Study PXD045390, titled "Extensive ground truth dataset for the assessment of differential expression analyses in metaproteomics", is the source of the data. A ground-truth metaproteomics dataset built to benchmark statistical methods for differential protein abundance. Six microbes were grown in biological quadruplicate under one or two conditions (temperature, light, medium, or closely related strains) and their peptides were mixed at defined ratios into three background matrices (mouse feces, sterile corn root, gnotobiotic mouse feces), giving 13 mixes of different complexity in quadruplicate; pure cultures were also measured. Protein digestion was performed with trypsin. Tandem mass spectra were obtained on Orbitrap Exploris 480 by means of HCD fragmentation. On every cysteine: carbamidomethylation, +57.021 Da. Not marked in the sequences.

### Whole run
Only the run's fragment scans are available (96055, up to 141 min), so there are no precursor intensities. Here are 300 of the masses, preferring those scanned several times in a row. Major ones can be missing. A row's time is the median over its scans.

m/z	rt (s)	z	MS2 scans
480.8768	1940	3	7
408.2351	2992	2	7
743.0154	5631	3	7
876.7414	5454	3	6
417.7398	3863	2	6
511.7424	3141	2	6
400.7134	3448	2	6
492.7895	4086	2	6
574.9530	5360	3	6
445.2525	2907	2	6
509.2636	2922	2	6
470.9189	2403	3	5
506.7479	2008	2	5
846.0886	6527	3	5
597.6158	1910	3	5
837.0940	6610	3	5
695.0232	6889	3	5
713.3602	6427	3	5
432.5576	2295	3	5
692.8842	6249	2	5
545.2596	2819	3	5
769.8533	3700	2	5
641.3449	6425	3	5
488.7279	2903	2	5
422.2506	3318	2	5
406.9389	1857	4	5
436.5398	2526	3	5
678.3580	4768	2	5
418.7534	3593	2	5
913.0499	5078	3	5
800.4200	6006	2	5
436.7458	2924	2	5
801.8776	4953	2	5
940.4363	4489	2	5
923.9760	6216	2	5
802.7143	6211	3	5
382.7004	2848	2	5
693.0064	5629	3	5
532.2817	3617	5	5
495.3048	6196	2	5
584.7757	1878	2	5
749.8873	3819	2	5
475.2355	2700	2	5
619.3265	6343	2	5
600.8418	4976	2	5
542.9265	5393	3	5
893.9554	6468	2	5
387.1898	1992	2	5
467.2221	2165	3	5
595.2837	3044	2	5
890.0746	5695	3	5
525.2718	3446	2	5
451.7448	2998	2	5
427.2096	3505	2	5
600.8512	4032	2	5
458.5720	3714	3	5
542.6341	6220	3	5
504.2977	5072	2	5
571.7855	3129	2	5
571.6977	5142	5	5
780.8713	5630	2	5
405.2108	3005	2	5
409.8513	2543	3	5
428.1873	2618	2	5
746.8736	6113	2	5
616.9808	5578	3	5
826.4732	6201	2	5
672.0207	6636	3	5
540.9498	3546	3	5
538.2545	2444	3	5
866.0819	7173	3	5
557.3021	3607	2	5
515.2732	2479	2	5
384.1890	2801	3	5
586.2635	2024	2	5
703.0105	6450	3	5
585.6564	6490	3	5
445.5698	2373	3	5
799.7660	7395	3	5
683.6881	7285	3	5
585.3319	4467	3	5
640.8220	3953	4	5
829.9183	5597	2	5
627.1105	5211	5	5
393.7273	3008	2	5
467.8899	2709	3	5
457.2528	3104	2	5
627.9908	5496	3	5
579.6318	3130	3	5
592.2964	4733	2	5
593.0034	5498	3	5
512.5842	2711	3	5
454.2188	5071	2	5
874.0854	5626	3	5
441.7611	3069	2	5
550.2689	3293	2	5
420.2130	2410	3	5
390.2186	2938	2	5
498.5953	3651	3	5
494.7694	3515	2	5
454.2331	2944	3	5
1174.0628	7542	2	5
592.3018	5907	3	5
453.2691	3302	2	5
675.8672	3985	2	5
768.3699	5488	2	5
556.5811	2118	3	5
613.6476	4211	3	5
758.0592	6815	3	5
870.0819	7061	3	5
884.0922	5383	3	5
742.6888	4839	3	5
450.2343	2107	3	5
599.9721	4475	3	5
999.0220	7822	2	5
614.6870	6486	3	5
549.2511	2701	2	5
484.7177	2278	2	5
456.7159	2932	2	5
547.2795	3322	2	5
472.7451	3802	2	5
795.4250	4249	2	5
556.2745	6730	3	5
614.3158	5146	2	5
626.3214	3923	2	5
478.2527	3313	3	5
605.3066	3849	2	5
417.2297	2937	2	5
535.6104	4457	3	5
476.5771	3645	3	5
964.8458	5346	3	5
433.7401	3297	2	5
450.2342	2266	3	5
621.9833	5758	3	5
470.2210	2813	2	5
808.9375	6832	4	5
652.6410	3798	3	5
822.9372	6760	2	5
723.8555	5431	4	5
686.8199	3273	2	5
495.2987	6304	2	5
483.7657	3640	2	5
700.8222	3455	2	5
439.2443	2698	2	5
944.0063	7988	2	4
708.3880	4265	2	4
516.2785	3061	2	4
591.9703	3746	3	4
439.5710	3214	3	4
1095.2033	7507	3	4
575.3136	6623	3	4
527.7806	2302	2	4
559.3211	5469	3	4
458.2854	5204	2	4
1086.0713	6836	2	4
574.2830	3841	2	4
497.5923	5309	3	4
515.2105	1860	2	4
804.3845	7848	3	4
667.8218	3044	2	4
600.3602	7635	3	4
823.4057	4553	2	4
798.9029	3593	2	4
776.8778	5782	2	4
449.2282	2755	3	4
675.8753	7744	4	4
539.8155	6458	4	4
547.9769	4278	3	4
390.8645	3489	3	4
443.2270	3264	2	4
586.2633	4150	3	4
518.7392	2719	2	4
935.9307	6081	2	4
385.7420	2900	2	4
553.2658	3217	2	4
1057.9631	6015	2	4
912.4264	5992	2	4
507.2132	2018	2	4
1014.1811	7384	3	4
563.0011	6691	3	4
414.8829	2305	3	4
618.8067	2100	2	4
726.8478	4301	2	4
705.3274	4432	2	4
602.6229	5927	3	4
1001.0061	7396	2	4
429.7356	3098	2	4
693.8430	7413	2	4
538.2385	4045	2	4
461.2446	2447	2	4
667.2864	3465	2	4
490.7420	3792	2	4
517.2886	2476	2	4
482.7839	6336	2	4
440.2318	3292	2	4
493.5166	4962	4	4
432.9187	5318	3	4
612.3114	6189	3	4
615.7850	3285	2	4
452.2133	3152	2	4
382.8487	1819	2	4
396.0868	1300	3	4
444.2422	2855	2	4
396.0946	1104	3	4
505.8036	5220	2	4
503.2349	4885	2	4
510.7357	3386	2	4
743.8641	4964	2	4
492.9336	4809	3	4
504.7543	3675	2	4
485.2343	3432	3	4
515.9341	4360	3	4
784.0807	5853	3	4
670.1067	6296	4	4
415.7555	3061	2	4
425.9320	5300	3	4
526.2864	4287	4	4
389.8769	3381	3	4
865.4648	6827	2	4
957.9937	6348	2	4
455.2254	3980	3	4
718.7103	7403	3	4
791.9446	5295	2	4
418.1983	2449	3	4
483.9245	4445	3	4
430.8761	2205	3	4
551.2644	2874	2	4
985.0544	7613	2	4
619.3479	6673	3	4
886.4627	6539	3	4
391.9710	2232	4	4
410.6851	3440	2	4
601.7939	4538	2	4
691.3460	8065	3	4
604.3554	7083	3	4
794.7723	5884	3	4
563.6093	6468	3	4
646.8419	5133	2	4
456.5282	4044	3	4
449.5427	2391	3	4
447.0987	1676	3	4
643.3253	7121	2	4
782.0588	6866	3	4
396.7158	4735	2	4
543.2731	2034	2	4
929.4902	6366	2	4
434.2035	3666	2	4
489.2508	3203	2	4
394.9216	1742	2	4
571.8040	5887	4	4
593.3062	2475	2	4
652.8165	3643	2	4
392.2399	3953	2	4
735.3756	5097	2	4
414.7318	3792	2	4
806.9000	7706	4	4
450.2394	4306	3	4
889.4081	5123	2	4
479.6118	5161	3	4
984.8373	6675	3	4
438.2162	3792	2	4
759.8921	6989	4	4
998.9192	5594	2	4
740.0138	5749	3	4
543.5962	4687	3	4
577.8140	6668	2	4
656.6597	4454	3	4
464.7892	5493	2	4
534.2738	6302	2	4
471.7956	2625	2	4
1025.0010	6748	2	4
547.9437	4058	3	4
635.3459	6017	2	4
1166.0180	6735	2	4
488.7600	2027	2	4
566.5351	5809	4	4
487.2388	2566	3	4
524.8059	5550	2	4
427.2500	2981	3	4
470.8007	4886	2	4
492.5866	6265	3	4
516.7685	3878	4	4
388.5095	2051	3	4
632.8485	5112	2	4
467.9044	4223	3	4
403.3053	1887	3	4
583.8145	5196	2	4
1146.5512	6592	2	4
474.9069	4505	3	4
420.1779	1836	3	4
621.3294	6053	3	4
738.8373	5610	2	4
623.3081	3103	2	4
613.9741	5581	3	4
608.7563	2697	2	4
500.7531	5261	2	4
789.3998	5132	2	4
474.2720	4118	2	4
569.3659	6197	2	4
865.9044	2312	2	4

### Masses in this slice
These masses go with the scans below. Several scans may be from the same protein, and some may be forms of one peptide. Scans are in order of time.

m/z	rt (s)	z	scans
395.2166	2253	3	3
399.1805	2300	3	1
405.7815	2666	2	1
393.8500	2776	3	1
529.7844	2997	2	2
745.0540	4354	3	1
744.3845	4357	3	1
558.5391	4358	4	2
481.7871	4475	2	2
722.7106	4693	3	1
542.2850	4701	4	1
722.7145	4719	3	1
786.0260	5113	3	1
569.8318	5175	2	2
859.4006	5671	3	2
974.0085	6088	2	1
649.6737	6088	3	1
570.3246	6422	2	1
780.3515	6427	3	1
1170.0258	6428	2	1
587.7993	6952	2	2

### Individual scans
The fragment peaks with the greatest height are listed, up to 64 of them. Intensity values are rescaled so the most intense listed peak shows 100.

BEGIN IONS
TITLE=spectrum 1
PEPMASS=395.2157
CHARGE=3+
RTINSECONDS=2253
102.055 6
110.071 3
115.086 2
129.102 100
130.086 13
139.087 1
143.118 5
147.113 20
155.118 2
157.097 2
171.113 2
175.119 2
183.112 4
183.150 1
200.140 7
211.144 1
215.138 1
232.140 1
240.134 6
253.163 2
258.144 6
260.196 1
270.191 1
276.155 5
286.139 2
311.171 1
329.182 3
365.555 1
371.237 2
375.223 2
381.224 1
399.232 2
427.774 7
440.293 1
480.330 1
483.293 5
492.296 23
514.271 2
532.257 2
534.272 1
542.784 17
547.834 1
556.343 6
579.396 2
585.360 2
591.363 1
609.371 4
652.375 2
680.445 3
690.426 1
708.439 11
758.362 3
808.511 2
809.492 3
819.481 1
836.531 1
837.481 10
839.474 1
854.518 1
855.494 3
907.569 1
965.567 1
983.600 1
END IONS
Ranking: {"VGLRPEHYGR": "80%"}
Peak identities:
ion	m/z
imm(E)	102.055
imm(H)	110.071
a2+	129.102
b2-H2O+	139.087
internal-GL-CO	143.118
b2+	157.097
internal-GL	171.113
y1+	175.119
y2+	232.140
b5-H2O++	253.163
internal-LR	270.191
y8++	514.271
y4+	532.257
y9-NH3++	534.272
y9++	542.784
b6+	652.375
y6+	758.362
Probably mixed in: AKEIRPIVEK, 3+, precursor 394.91. Ions: y1+ 147.113, b2+ 200.140, y2+ 276.155, b3+ 329.182, y3+ 375.223, y5+ 585.360, b8+ 907.569

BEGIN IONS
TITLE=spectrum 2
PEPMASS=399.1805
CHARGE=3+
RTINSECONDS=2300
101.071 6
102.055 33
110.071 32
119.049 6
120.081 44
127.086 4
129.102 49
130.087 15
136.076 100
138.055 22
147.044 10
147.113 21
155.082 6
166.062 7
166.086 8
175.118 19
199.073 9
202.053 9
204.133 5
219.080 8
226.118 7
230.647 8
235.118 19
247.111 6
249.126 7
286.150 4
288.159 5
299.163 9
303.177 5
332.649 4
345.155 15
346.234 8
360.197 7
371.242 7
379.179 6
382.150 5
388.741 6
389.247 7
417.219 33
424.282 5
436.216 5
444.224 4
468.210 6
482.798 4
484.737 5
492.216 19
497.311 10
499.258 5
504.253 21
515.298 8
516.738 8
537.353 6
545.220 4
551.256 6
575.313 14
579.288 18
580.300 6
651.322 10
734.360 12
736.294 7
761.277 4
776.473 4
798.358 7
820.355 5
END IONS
Ranking: {"YPHM(ox)FSGGQR": "99%"}
Peak identities:
ion	m/z
imm(Q)	101.071
imm(H)	110.071
imm(F)	120.081
imm(Y)	136.076
y1+	175.118
y2-NH3+	286.150
y2+	303.177
y3+	360.197
y4+	417.219
y8++	468.210
y9-CH4SO++	484.737
y5+	504.253
y9++	516.738
b4+	545.220
y6+	651.322
y7-CH4SO+	734.360
y7+	798.358

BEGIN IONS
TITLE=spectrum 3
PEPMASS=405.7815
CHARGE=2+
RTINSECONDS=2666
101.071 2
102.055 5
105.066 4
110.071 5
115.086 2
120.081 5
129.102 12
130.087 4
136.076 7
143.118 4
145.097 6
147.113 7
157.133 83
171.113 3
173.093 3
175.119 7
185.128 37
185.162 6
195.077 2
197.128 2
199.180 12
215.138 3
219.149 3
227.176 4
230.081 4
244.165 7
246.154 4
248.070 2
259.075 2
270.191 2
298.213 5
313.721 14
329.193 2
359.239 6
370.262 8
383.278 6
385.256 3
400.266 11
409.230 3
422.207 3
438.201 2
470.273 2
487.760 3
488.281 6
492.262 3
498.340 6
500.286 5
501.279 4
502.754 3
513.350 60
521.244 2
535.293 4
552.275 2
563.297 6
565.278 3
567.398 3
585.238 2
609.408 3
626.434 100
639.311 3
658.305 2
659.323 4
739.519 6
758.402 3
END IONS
Ranking: {"ALILRPK": "98%"}
Peak identities:
ion	m/z
y1-H2O+	129.102
y1-NH3+	130.087
y1+	147.113
a2+	157.133
b2+	185.128
internal-LI-CO	199.180
internal-LI	227.176
y2+	244.165
internal-LR	270.191
b3+	298.213
y5++	313.721
y6++	370.262
internal-ILR	383.278
y3+	400.266
y4+	513.350
b5+	567.398
y5-NH3+	609.408
y5+	626.434
y6+	739.519

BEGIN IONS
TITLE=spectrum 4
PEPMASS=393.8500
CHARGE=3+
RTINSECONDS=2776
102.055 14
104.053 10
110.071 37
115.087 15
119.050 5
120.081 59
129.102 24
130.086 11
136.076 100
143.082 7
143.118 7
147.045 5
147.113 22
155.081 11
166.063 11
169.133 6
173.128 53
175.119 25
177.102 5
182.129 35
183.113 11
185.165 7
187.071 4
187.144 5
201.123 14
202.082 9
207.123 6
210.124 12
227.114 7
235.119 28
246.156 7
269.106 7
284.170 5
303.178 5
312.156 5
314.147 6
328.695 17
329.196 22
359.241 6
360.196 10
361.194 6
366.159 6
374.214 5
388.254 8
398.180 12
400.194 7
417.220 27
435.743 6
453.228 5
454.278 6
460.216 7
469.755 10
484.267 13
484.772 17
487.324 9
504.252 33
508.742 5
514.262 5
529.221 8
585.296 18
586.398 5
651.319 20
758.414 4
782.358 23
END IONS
Relative to scan 2, this peptide measures about 15.99 Da lighter. Recurring here: scan 2's y1+, y2+, y3+, y4+, y5+ and y6+. Moved by the same mass, divided by the ion's charge: scan 2's b4+ to 529.221, y7+ to 782.358, y8++ to 460.216, y9++ to 508.742.
Ranking: {"YPHMFSGGQR": "99%"}
Peak identities:
ion	m/z
imm(M)	104.053
imm(H)	110.071
imm(F)	120.081
imm(Y)	136.076
y1+	175.119
internal-SGG	202.082
internal-PH-CO	207.123
internal-PH	235.119
internal-HM	269.106
y2+	303.178
y3+	360.196
internal-PHM	366.159
b3+	398.180
y4-NH3+	400.194
y4+	417.220
y8++	460.216
y5+	504.252
y9++	508.742
b4+	529.221
y6+	651.319
y7+	782.358

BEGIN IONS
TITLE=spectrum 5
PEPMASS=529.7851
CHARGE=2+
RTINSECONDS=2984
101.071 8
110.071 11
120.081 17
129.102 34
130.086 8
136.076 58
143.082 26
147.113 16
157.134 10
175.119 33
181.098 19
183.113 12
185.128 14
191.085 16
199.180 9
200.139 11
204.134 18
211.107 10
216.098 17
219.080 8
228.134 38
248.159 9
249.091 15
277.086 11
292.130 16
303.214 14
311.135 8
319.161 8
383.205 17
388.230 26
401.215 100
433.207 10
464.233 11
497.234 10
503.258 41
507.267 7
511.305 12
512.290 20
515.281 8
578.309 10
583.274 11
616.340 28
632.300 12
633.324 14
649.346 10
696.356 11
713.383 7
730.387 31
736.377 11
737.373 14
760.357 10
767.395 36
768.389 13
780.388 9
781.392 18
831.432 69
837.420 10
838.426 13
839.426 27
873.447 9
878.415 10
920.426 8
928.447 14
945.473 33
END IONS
Ranking: {"INTNLDAAAR": "99%"}
Peak identities:
ion	m/z
y1+	175.119
a2+	200.139
b2-NH3+	211.107
b2+	228.134
y4+	388.230
y9-H2O++	464.233
y5+	503.258
y6+	616.340
y7+	730.387
y8+	831.432
y9-NH3+	928.447
y9+	945.473
Probably mixed in: SMTSAAAFNR, 2+, precursor 528.25. Ions: b2+ 219.080, y4+ 507.267, y5+ 578.309, y6+ 649.346, y7+ 736.377, y8+ 837.420

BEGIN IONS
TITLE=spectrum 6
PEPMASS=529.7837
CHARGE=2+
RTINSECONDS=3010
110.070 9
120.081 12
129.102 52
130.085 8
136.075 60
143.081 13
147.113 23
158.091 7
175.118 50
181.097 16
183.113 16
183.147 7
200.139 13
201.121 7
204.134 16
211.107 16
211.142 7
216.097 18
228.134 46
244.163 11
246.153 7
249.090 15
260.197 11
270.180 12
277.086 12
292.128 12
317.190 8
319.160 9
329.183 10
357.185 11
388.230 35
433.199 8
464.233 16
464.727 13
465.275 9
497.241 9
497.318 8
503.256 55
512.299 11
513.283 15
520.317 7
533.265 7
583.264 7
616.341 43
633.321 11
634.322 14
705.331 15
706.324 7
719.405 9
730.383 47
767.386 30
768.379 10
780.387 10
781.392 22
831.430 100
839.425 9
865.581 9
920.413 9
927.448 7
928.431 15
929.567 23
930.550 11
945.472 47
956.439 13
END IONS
The same precursor as scan 5 and at about the same time. Recurring here: scan 5's b2+, y1+, y4+, y5+, y6+, y7+, y8+ and y9+.
Ranking: {"INTNLDAAAR": "99%"}
Peak identities:
ion	m/z
internal-AA	143.081
y1-NH3+	158.091
y1+	175.118
a2+	200.139
b2-NH3+	211.107
internal-NT	216.097
b2+	228.134
y2+	246.153
y3+	317.190
b3+	329.183
y7-NH3++	357.185
y4+	388.230
y9-H2O++	464.233
y9-NH3++	464.727
y5+	503.256
y6+	616.341
y7+	730.383
y8+	831.430
y9+	945.472

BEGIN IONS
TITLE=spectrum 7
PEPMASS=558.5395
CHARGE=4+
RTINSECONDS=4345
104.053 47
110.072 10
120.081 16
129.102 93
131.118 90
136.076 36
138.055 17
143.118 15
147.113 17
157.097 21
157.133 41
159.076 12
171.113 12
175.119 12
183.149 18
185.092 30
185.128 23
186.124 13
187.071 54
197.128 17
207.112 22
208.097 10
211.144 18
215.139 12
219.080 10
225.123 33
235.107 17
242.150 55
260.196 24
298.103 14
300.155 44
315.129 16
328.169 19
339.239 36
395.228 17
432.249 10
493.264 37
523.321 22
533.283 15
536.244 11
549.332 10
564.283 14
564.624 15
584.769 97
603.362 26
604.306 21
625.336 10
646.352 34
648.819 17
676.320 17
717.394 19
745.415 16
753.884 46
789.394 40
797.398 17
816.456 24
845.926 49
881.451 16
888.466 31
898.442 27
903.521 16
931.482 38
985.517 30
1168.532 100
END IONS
Ranking: {"LQGELPSPLKPPSGCHFNPR": "90%"}
Peak identities:
ion	m/z
imm(H)	110.072
imm(F)	120.081
y1+	175.119
b2-NH3+	225.123
b2+	242.150
internal-GEL	300.155
internal-QGE	315.129
internal-PLK	339.239
internal-LPSP	395.228
internal-PSPLK	523.321
y4+	533.283
y9++	536.244
y15+++	564.283
y10++	584.769
y11++	648.819
y13++	753.884
y14++	797.398
y15++	845.926
y10+	1168.532
Probably mixed in: MPVIEDGDLK, 2+, precursor 558.78. Ions: y1+ 147.113, y2+ 260.196, b3+ 328.169, y6+ 676.320, y7+ 789.394, y8+ 888.466, y9+ 985.517

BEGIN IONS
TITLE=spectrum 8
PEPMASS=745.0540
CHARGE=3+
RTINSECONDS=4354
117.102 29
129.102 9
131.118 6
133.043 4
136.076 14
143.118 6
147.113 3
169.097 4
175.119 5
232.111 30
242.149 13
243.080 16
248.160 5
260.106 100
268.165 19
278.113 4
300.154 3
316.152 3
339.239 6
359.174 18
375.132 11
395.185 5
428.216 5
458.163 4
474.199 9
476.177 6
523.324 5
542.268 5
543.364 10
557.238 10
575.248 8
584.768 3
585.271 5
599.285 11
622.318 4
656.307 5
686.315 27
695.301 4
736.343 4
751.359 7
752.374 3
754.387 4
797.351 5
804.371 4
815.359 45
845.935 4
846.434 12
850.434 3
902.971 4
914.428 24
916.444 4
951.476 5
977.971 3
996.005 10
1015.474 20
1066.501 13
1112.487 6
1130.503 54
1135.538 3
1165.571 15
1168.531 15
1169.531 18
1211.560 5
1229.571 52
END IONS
Ranking: {"LQGELPSPLKPPSGCHFNPR with an M+2 precursor": "40%"}
Peak identities:
ion	m/z
imm(C(cam))	133.043
y1+	175.119
b2+	242.149
b4+	428.216
y10++	584.768
y10++ 13C	585.271
y15++	845.935
y15++ 13C	846.434
y10+	1168.531
y10+ 13C	1169.531

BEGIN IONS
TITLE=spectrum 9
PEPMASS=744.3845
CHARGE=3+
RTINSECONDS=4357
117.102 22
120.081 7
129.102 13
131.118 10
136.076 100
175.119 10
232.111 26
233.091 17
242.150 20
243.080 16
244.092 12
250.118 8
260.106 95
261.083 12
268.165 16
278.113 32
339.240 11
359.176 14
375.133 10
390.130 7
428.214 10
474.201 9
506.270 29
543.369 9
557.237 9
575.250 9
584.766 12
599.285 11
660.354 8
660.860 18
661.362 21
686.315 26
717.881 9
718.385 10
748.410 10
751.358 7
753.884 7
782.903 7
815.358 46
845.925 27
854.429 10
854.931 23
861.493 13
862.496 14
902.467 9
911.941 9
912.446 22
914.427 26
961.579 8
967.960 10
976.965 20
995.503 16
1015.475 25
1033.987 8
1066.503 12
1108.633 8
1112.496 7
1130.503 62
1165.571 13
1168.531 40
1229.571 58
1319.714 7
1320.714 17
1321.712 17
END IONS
The same neutral mass as scan 7, in a different charge state and at about the same time. Shared peaks include scan 7's b2+, y1+, y10+, y10++, y13++ and y15++.
Ranking: {"LQGELPSPLKPPSGCHFNPR": "90%"}
Peak identities:
ion	m/z
imm(F)	120.081
y1+	175.119
b2+	242.150
b4+	428.214
y10++	584.766
y13++	753.884
y15++	845.925
y16++	902.467
y18++	995.503
y10+	1168.531
Probably mixed in: VCVDTVESGFM(ox)TK, 2+, precursor 744.84. Ions: b2+ 260.106, b3+ 359.176, b4+ 474.201, b5+ 575.250, y5+ 599.285, y6+ 686.315, y7+ 815.358, y8+ 914.427, y9+ 1015.475, y10+ 1130.503, y11+ 1229.571

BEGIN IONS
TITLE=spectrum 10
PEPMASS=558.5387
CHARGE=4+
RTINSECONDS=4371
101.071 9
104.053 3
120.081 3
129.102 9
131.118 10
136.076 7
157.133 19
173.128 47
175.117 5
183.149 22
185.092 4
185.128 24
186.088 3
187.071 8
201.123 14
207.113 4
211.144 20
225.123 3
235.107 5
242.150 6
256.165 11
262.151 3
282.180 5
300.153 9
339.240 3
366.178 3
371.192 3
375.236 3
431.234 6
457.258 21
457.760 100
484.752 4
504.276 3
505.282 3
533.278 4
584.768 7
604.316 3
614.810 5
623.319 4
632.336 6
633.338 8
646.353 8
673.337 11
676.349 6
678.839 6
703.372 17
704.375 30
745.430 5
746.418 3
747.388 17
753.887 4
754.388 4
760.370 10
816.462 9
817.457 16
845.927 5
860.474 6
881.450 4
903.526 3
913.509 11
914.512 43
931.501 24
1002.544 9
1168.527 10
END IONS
The same precursor as scan 7 and at about the same time. The peaks in common include that scan's b2+, y1+, y4+, y10+, y10++, y13++ and y15++.
Ranking: {"LQGELPSPLKPPSGCHFNPR": "90%"}
Peak identities:
ion	m/z
imm(Q)	101.071
imm(F)	120.081
y1+	175.117
b2-NH3+	225.123
b2+	242.150
y4+	533.278
y10++	584.768
y13++	753.887
y13++ 13C	754.388
y15++	845.927
y10+	1168.527
Probably mixed in: SIPLAQEISR, 2+, precursor 557.32. Ions: b2+ 201.123, y2+ 262.151, y3+ 375.236, y4+ 504.276, y5+ 632.336, y6+ 703.372, y7+ 816.462, y8+ 913.509

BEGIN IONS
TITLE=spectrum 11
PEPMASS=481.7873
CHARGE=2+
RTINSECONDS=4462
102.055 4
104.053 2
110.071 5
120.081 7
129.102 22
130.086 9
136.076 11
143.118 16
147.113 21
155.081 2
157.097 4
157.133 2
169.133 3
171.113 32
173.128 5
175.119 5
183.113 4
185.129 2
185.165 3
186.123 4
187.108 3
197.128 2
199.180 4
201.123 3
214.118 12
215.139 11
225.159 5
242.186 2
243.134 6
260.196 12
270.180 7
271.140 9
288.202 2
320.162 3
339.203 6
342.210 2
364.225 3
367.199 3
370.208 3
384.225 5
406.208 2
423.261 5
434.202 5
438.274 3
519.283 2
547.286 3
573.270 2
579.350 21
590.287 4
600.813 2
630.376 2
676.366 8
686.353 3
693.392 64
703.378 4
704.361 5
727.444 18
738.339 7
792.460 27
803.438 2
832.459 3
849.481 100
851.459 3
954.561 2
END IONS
Ranking: {"LGVNVGYLK": "99%"}
Peak identities:
ion	m/z
y1-H2O+	129.102
y1-NH3+	130.086
imm(Y)	136.076
a2+	143.118
y1+	147.113
internal-GV	157.097
b2+	171.113
internal-VN-CO	186.123
internal-VN	214.118
a3+	242.186
y2+	260.196
b3+	270.180
internal-GVN	271.140
internal-VGY	320.162
b4-NH3+	367.199
internal-GVNV	370.208
b4+	384.225
y3+	423.261
internal-NVGY	434.202
y5+	579.350
y6-NH3+	676.366
b7-NH3+	686.353
y6+	693.392
b7+	703.378
y7+	792.460
y8-NH3+	832.459
y8+	849.481

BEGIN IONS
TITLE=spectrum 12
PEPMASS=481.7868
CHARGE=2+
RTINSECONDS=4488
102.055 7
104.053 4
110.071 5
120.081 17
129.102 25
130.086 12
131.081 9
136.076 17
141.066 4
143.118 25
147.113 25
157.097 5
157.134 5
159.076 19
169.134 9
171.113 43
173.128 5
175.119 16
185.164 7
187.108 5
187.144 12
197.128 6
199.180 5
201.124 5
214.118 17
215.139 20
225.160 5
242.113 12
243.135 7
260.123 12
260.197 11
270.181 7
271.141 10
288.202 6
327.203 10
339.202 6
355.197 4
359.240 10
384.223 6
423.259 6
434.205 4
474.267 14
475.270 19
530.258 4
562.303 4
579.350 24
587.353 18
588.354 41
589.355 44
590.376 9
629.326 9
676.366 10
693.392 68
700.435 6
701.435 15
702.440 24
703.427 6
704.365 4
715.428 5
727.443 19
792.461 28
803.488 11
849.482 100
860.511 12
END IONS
Same precursor as scan 11 and at about the same time. Shared peaks include scan 11's b4+, y1+, y2+, y3+, y5+, y6+, y7+ and y8+.
Ranking: {"LGVNVGYLK": "99%"}
Peak identities:
ion	m/z
y1-H2O+	129.102
y1-NH3+	130.086
imm(Y)	136.076
a2+	143.118
y1+	147.113
internal-GV	157.097
b2+	171.113
internal-VN	214.118
y2+	260.197
b3+	270.181
internal-GVN	271.141
b4+	384.223
y3+	423.259
internal-NVGY	434.205
y5+	579.350
y6-NH3+	676.366
y6+	693.392
y7+	792.461
y8+	849.482
Probably mixed in: TGTIIDAIR, 2+, precursor 480.28. Ions: b2+ 159.076, y1+ 175.119, b3+ 260.123, y2+ 288.202, y3+ 359.240, y4+ 474.267, y5+ 587.353, y6+ 700.435

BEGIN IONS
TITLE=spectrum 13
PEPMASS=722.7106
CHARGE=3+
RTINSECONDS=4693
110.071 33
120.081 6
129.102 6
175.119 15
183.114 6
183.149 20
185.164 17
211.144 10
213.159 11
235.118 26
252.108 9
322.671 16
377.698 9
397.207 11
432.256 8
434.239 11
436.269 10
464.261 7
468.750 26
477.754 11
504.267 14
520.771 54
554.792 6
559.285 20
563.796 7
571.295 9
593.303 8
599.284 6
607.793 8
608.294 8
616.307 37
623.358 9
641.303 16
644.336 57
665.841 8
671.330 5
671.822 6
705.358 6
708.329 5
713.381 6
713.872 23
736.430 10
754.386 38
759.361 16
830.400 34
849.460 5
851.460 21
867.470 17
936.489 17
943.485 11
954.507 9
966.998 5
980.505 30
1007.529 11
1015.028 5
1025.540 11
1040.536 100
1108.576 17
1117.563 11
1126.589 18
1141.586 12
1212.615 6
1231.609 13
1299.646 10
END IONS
Ranking: {"HPYTAALLSATPIADPDREK": "99%"}
Peak identities:
ion	m/z
imm(H)	110.071
y1-H2O+	129.102
internal-PI-CO	183.149
internal-PI	211.144
b2+	235.118
y5++	322.671
b7++	377.698
internal-PIAD	397.207
y3+	432.256
b8++	434.239
b9-H2O++	468.750
b9++	477.754
b10-H2O++	504.267
y9++	520.771
b11-H2O++	554.792
b11++	563.796
y10++	571.295
b6+	641.303
y5+	644.336
b7+	754.386
y6+	759.361
y7+	830.400
b8-H2O+	849.460
b8+	867.470
b9-H2O+	936.489
y8+	943.485
b9+	954.507
b10-H2O+	1007.529
y19++	1015.028
b10+	1025.540
y9+	1040.536
b11-H2O+	1108.576
b11+	1126.589
y10+	1141.586
y11+	1212.615
y12+	1299.646

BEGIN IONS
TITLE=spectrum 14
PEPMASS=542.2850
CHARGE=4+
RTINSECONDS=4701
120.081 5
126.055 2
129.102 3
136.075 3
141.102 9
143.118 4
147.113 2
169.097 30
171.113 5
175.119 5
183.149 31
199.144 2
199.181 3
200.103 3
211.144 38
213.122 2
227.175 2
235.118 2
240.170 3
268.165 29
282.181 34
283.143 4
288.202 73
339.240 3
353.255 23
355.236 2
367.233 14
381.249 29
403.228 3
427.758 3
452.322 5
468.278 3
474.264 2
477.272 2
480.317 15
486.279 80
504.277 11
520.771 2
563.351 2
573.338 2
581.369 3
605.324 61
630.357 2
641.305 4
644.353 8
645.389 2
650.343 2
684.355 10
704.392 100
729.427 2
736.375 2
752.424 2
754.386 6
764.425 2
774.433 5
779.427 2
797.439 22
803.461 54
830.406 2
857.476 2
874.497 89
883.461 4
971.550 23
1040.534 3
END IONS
Same neutral mass as scan 13, at another charge and at about the same time. Shared peaks include scan 13's b2+, b6+, b7+, y7+, y9+ and y9++.
Ranking: {"HPYTAALLSATPIADPDREK": "90%"}
Peak identities:
ion	m/z
y1-H2O+	129.102
imm(Y)	136.075
y1+	147.113
b2+	235.118
b10-H2O++	504.277
y9++	520.771
b6+	641.305
y12++	650.343
b14++	704.392
b7-H2O+	736.375
b7+	754.386
y7+	830.406
y9+	1040.534
Probably mixed in: LPAVVTTDLR, 2+, precursor 542.82. Ions: y1+ 175.119, b2+ 211.144, b3+ 282.181, y2+ 288.202, b4+ 381.249, y3+ 403.228, b5+ 480.317, b6+ 581.369, y5+ 605.324, b8+ 797.439, y7+ 803.461, y8+ 874.497, y9+ 971.550

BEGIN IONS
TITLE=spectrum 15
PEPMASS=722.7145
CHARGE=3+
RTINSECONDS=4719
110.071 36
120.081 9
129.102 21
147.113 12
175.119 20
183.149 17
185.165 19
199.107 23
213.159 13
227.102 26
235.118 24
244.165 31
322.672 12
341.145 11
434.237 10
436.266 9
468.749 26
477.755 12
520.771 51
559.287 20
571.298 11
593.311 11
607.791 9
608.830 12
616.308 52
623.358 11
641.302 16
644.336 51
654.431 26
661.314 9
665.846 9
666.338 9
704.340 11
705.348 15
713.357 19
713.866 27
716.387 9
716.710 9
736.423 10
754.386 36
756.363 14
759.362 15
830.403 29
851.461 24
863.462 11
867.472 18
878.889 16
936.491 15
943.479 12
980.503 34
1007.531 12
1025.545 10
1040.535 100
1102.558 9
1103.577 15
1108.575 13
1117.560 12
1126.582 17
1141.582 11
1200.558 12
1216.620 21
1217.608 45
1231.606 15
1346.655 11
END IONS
The same neutral mass as scan 14, in a different charge state and at about the same time. Recurring here: scan 14's b2+, b6+, b7+, y1+, y7+, y9+ and y9++.
Ranking: {"HPYTAALLSATPIADPDREK": "99%"}
Peak identities:
ion	m/z
imm(H)	110.071
y1-H2O+	129.102
y1+	147.113
internal-TP	199.107
b2+	235.118
y5++	322.672
b8++	434.237
b9-H2O++	468.749
b9++	477.755
y9++	520.771
y10++	571.298
b6+	641.302
y5+	644.336
precursor-H2O+++	716.710
b7+	754.386
y6+	759.362
y7+	830.403
b8+	867.472
b9-H2O+	936.491
y8+	943.479
b10-H2O+	1007.531
b10+	1025.545
y9+	1040.535
b11-H2O+	1108.575
b11+	1126.582
y10+	1141.582

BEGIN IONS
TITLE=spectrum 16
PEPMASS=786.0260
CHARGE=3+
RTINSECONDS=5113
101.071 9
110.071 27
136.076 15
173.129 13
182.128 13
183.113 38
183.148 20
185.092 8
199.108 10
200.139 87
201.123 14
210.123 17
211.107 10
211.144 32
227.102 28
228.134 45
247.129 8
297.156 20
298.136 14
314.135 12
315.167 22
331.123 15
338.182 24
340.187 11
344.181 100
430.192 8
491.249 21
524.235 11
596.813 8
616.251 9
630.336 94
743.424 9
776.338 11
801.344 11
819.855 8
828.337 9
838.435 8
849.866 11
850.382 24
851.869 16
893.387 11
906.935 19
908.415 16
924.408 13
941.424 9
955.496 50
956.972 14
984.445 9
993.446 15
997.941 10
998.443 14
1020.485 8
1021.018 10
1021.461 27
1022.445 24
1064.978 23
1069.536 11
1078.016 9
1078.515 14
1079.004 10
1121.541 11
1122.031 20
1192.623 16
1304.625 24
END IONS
Ranking: {"QVSPELTGEGAHQYACHFPLD": "99%"}
Peak identities:
ion	m/z
a1+	101.071
imm(H)	110.071
imm(Y)	136.076
internal-PL-CO	183.148
internal-SP	185.092
internal-PE-CO	199.108
a2+	200.139
b2-H2O+	210.123
b2-NH3+	211.107
internal-PL	211.144
internal-PE	227.102
b2+	228.134
y2+	247.129
b3-H2O+	297.156
b3-NH3+	298.136
internal-SPE	314.135
b3+	315.167
internal-PEL	340.187
y3+	344.181
y7++	430.192
y4+	491.249
b5-NH3+	524.235
y14++	801.344
y15++	851.869
y16++	908.415
b17-H2O++	924.408
b18-H2O++	997.941
b18-NH3++	998.443
y18++	1021.461
y8+	1022.445
y19++	1064.978
Probably mixed in: IDGSENPDIPPFGGR, 2+, precursor 785.88. Ions: y6+ 630.336, y7+ 743.424, b8+ 828.337, b9+ 941.424, y9+ 955.496

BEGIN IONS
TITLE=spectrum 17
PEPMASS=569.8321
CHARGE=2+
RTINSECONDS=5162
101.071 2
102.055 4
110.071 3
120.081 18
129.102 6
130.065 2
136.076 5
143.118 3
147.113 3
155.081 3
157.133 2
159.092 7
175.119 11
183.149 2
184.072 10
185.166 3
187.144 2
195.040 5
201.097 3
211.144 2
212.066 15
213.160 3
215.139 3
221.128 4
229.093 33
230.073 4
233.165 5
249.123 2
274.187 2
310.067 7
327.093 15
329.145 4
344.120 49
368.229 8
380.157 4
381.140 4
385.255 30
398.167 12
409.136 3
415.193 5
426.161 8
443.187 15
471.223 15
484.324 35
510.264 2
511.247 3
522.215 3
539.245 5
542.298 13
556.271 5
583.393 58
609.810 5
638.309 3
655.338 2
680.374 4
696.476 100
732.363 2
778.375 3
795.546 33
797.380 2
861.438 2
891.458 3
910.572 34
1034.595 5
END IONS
Ranking: {"NNDVLVVPIR": "99%"}
Peak identities:
ion	m/z
y1+	175.119
internal-PI-CO	183.149
internal-VL-CO	185.166
a2+	201.097
internal-PI	211.144
b2-NH3+	212.066
internal-VL	213.160
b2+	229.093
b3-NH3+	327.093
internal-NDV	329.145
b3+	344.120
y3-NH3+	368.229
y3+	385.255
a4+	415.193
b4-NH3+	426.161
b4+	443.187
y4+	484.324
b5-NH3+	539.245
b5+	556.271
y5+	583.393
b6-NH3+	638.309
b6+	655.338
y6+	696.476
y7+	795.546
y8+	910.572

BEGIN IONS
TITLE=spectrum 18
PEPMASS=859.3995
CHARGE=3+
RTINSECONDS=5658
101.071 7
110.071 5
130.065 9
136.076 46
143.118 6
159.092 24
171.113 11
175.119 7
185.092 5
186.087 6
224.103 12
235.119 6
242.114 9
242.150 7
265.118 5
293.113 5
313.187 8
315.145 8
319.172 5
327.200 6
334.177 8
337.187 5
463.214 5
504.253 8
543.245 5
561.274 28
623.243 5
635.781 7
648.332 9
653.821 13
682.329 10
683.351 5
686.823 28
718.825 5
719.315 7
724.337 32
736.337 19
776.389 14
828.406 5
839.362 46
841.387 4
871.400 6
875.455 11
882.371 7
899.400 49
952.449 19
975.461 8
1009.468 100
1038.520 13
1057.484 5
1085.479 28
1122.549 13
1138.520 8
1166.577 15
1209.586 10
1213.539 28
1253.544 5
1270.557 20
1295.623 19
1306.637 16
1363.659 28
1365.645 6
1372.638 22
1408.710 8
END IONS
Ranking: {"NAGEHNLYWQGPSLGLDYGGQGSR": "99%"}
Peak identities:
ion	m/z
imm(Q)	101.071
imm(H)	110.071
imm(Y)	136.076
internal-LG-CO	143.118
imm(W)	159.092
internal-LG	171.113
y1+	175.119
internal-PS	185.092
b2+	186.087
internal-GPS-H2O	224.103
internal-GPS	242.114
internal-WQ	315.145
y3+	319.172
y5+	504.253
b9++	543.245
y6+	561.274
b11++	635.781
y13++	653.821
y14++	682.329
b13-H2O++	718.825
b7-NH3+	719.315
y7+	724.337
b7+	736.337
y8+	839.362
a8+	871.400
b8-NH3+	882.371
b8+	899.400
y9+	952.449
y10+	1009.468
a9+	1057.484
b9+	1085.479
y11+	1122.549
y12+	1209.586
b10+	1213.539
b11+	1270.557
y13+	1306.637
y14+	1363.659

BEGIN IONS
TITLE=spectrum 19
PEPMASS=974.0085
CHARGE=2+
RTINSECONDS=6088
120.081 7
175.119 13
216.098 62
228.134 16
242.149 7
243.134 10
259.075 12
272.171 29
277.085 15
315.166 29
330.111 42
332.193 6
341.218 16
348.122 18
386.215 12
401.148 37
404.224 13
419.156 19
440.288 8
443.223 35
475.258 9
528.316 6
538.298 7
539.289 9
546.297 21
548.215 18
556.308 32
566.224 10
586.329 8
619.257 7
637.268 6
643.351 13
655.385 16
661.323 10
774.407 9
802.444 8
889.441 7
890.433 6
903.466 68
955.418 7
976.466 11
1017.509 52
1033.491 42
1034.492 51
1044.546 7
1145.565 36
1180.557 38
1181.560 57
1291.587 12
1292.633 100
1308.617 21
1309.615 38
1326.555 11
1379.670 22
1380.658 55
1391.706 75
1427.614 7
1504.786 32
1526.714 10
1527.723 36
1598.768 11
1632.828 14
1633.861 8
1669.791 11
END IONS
Ranking: {"SQVQIVFQNPYGSLNPR": "99%"}
Peak identities:
ion	m/z
imm(F)	120.081
y1+	175.119
b2+	216.098
internal-QV	228.134
internal-QI	242.149
y2+	272.171
b3+	315.166
internal-VQI	341.218
y3+	386.215
internal-VQIV	440.288
b4+	443.223
a5+	528.316
b5-H2O+	538.298
b5+	556.308
y5+	586.329
y6+	643.351
b7+	802.444
y8+	903.466
y9+	1017.509
b9+	1044.546
y10+	1145.565
y11+	1292.633
y12+	1391.706
y13+	1504.786
Probably mixed in: EM(ox)AAFAQFGSDLDAATQR, 2+, precursor 972.94. Ions: b2+ 277.085, b3+ 348.122, y3+ 404.224, b4+ 419.156, y4+ 475.258, y5+ 546.297, b5+ 566.224, b6+ 637.268, y6+ 661.323, y7+ 774.407, y8+ 889.441, y9+ 976.466, y10+ 1033.491, y11+ 1180.557, y12+ 1308.617, y14+ 1526.714

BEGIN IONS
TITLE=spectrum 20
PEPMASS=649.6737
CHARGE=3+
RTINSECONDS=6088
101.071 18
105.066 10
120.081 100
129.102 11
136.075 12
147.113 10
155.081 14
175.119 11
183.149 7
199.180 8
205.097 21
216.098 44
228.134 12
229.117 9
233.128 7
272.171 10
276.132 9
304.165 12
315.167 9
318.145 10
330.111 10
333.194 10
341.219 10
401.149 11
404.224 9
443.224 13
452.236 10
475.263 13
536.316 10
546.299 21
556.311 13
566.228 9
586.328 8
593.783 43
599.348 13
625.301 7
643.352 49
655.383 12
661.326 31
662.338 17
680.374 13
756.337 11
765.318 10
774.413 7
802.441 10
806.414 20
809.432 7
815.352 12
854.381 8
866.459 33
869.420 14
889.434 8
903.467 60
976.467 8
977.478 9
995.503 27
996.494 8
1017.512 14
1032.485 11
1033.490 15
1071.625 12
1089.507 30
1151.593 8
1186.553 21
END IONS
The same neutral mass as scan 19, at another charge and at about the same time. The peaks in common include scan 19's b5+, b7+, y1+, y2+, y5+, y6+, y8+ and y9+.
Ranking: {"SQVQIVFQNPYGSLNPR": "99%"}
Peak identities:
ion	m/z
imm(Q)	101.071
imm(F)	120.081
imm(Y)	136.075
y1+	175.119
b2+	216.098
internal-QV	228.134
y2+	272.171
internal-FQ	276.132
b3+	315.167
internal-PYG	318.145
internal-VQI	341.219
b4+	443.224
y8++	452.236
b5+	556.311
y5+	586.328
y6+	643.352
b6+	655.383
b7+	802.441
y7+	806.414
y15++	866.459
y8+	903.467
y9+	1017.512
Probably mixed in: EM(ox)AAFAQFGSDLDAATQR, 3+, precursor 648.96. Ions: y3+ 404.224, y4+ 475.263, y5+ 546.299, b5+ 566.228, y6+ 661.326, b7+ 765.318, y7+ 774.413, y8+ 889.434, y9+ 976.467, y10+ 1033.490

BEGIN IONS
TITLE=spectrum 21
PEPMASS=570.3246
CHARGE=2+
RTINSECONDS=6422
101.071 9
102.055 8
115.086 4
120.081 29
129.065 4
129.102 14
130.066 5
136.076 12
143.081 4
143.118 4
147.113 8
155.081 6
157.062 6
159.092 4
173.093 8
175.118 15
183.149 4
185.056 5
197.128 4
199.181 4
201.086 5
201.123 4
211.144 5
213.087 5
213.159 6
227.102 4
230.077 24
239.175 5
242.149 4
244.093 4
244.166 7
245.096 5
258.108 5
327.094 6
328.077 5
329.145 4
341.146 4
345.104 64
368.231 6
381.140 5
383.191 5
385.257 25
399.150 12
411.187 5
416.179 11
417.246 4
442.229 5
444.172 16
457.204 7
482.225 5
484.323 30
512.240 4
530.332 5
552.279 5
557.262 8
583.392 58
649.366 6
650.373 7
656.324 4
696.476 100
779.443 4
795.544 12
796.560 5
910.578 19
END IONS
Against scan 17, this peptide measures about 0.99 Da heavier. The peaks in common include scan 17's y1+, y3+, y4+, y5+, y6+, y7+ and y8+. Moved by the same mass: that scan's b2+ to 230.077, b3+ to 345.104, b4+ to 444.172, b5+ to 557.262, b6+ to 656.324.
Ranking: {"N(deam)NDVLVVPIR": "65%", "NN(deam)DVLVVPIR": "35%"}
Peak identities for the first candidate:
ion	m/z
y1+	175.118
internal-PI-CO	183.149
internal-VP	197.128
internal-PI	211.144
internal-VL	213.159
b2+	230.077
b3-H2O+	327.094
b3-NH3+	328.077
internal-NDV	329.145
b3+	345.104
y3-NH3+	368.231
y3+	385.257
a4+	416.179
internal-NDVL	442.229
b4+	444.172
y4+	484.323
b5+	557.262
y5+	583.392
b6+	656.324
y6+	696.476
y7+	795.544
y8+	910.578

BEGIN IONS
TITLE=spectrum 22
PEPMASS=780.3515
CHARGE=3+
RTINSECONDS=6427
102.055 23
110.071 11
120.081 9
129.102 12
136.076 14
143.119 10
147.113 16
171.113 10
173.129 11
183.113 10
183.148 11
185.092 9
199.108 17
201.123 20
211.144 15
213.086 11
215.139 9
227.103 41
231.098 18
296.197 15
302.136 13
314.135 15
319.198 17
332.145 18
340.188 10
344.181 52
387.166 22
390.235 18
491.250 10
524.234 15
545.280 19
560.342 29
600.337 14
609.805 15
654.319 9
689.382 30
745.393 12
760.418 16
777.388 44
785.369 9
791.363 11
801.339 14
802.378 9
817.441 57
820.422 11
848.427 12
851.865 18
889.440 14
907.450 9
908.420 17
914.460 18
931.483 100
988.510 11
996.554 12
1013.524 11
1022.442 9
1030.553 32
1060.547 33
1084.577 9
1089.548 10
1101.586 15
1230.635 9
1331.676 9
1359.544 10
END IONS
Relative to scan 16, the neutral mass is about 17.02 Da lighter. Shared peaks include that scan's y3+, y4+, y8+, y14++, y15++ and y16++.
Ranking: {"(pyro)-QVSPELTGEGAHQYACHFPLD": "90%"}
Peak identities:
ion	m/z
imm(E)	102.055
imm(H)	110.071
imm(F)	120.081
imm(Y)	136.076
a2+	183.113
y3+	344.181
y4+	491.250
b5+	524.234
b8-H2O+	777.388
y14++	801.339
y15++	851.865
y16++	908.420
y8+	1022.442
Probably mixed in: VTLTNAGYSVTEAVNGAEGLATAK, 3+, precursor 779.74. Ions: y1+ 147.113, b2+ 201.123, y3+ 319.198, y4+ 390.235, y6+ 560.342, b6+ 600.337, y7+ 689.382, y8+ 760.418, y9+ 817.441, b8+ 820.422, b9+ 907.450, y10+ 931.483, y11+ 1030.553, y12+ 1101.586, y13+ 1230.635, y14+ 1331.676

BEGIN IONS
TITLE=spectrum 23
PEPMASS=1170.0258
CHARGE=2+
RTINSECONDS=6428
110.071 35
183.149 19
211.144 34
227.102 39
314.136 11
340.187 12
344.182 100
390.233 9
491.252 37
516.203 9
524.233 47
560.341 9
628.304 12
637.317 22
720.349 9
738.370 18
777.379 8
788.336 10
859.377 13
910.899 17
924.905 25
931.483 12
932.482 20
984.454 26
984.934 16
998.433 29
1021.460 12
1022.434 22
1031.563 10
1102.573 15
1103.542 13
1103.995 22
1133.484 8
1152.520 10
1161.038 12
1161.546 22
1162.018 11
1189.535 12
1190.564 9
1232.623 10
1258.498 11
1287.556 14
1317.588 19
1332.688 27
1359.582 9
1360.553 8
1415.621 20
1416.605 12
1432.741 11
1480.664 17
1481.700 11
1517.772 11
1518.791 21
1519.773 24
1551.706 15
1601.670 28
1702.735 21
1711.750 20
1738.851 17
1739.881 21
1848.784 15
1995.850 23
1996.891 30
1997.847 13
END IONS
Same neutral mass as scan 22, at another charge and at about the same time. Shared peaks include that scan's b5+, y3+, y4+ and y8+.
Ranking: {"(pyro)-QVSPELTGEGAHQYACHFPLD": "99%"}
Peak identities:
ion	m/z
imm(H)	110.071
internal-PL-CO	183.149
internal-PL	211.144
internal-PE	227.102
internal-SPE	314.136
internal-PEL	340.187
y3+	344.182
y4+	491.252
internal-ACHF	516.203
b5+	524.233
y5+	628.304
b6+	637.317
b7-H2O+	720.349
b7+	738.370
b8-H2O+	777.379
y6+	788.336
y7+	859.377
b17++	924.905
b18++	998.433
y18++	1021.460
y8+	1022.434
y9-NH3+	1133.484
precursor-H2O++	1161.038
a12+	1161.546
b12+	1189.535
y10+	1287.556
b13+	1317.588
y12+	1415.621
b14+	1480.664
b15+	1551.706
y14+	1601.670
y15+	1702.735
b16+	1711.750
b17+	1848.784
b18+	1995.850
Probably mixed in: VTLTNAGYSVTEAVNGAEGLATAK, 2+, precursor 1169.11. Ions: y4+ 390.233, y6+ 560.341, y10+ 931.483, y16+ 1517.772

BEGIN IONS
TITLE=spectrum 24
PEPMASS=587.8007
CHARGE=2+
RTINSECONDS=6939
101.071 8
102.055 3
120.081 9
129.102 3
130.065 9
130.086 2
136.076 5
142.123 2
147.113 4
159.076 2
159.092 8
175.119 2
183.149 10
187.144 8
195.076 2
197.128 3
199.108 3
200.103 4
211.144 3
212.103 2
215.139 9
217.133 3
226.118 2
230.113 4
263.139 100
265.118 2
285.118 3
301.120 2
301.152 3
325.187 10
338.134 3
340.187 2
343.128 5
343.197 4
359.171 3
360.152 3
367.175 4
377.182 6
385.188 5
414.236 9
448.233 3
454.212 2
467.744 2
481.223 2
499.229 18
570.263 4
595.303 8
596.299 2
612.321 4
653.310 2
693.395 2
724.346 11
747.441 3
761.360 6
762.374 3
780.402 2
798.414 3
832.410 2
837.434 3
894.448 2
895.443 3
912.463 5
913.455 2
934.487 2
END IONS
Ranking: {"ITQAPTWNPF": "99%"}
Peak identities:
ion	m/z
imm(Q)	101.071
imm(F)	120.081
imm(W)	159.092
a2+	187.144
b2-H2O+	197.128
internal-PT	199.108
internal-QA	200.103
internal-NP	212.103
b2+	215.139
internal-TQ	230.113
y2+	263.139
internal-TQA	301.152
b3-H2O+	325.187
b3+	343.197
y3-H2O+	359.171
y3-NH3+	360.152
internal-PTW-H2O	367.175
y3+	377.182
internal-PTW	385.188
b4+	414.236
internal-PTWN	499.229
b6-NH3+	595.303
y6+	761.360
b7-H2O+	780.402
b7+	798.414
y7+	832.410
b8-H2O+	894.448
b8-NH3+	895.443
b8+	912.463

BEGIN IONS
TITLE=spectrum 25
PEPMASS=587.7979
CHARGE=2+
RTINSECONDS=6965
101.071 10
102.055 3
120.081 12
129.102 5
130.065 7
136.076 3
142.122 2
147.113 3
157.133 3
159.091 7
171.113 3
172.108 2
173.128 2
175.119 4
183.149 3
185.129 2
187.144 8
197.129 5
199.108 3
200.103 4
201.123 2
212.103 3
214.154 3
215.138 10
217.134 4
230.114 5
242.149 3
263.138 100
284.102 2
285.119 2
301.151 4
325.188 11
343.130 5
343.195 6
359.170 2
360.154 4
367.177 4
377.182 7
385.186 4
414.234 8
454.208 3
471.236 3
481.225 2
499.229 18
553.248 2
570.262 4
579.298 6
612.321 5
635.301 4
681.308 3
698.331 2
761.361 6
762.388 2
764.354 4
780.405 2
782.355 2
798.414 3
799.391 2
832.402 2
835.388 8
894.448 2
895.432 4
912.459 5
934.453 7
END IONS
The same precursor as scan 24 and at about the same time. The peaks in common include scan 24's b3+, b4+, b7+, b8+, y2+, y3+, y6+ and y7+.
Ranking: {"ITQAPTWNPF": "99%"}
Peak identities:
ion	m/z
imm(Q)	101.071
imm(F)	120.081
imm(W)	159.091
internal-PT-CO	171.113
internal-QA-CO	172.108
a2+	187.144
b2-H2O+	197.129
internal-PT	199.108
internal-QA	200.103
internal-NP	212.103
b2+	215.138
internal-TQ	230.114
y2+	263.138
internal-TQA	301.151
b3-H2O+	325.188
b3+	343.195
y3-H2O+	359.170
y3-NH3+	360.154
internal-PTW-H2O	367.177
y3+	377.182
internal-PTW	385.186
b4+	414.234
internal-PTWN	499.229
y6+	761.361
b7-H2O+	780.405
b7+	798.414
y7+	832.402
b8-H2O+	894.448
b8-NH3+	895.432
b8+	912.459

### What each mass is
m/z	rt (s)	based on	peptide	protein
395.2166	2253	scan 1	VGLRPEHYGR (uncertain)	dppF, if the peptide is right
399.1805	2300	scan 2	YPHM(ox)FSGGQR	dppF
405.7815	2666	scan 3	ALILRPK	dppF
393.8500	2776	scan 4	YPHMFSGGQR	dppF
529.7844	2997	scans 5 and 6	INTNLDAAAR	dppF
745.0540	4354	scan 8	LQGELPSPLKPPSGCHFNPR with an M+2 precursor (only a guess)	dppF, if the peptide is right
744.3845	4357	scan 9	LQGELPSPLKPPSGCHFNPR	dppF
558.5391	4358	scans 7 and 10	LQGELPSPLKPPSGCHFNPR	dppF
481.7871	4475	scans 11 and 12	LGVNVGYLK	Conserved hypothetical exported protein (Q1MCS9)
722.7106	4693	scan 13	HPYTAALLSATPIADPDREK	dppF
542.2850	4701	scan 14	HPYTAALLSATPIADPDREK	dppF
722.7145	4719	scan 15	HPYTAALLSATPIADPDREK	dppF
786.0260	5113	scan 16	QVSPELTGEGAHQYACHFPLD	dppF
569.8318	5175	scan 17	NNDVLVVPIR	Conserved hypothetical exported protein (Q1MCS9)
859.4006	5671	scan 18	NAGEHNLYWQGPSLGLDYGGQGSR	Conserved hypothetical exported protein (Q1MCS9)
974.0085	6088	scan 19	SQVQIVFQNPYGSLNPR	dppF
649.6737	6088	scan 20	SQVQIVFQNPYGSLNPR	dppF
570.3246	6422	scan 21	N(deam)NDVLVVPIR (site uncertain)	Conserved hypothetical exported protein (Q1MCS9)
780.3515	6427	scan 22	(pyro)-QVSPELTGEGAHQYACHFPLD	dppF
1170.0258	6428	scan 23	(pyro)-QVSPELTGEGAHQYACHFPLD	dppF
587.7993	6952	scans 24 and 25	ITQAPTWNPF	Conserved hypothetical exported protein (Q1MCS9)

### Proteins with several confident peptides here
- Scans 2, 3, 4, 5, 6, 7, 9, 10, 13, 14, 15, 16, 19, 20, 22 and 23: 7 peptides of Dipeptide ABC transporter component protein (dppF, Q1ML77, Rhizobium johnstonii). These scans cover residues 88-104, 117-126, 147-156, 164-170, 244-263, 268-287 and 297-317 of its 317 residues. Scans 1 and 8 may belong here too.
- Scans 11, 12, 17, 18, 21, 24 and 25: 4 peptides of Conserved hypothetical exported protein (RL3761, Q1MCS9, Rhizobium johnstonii). These scans cover residues 100-123, 161-170 and 177-195 of its 195 residues.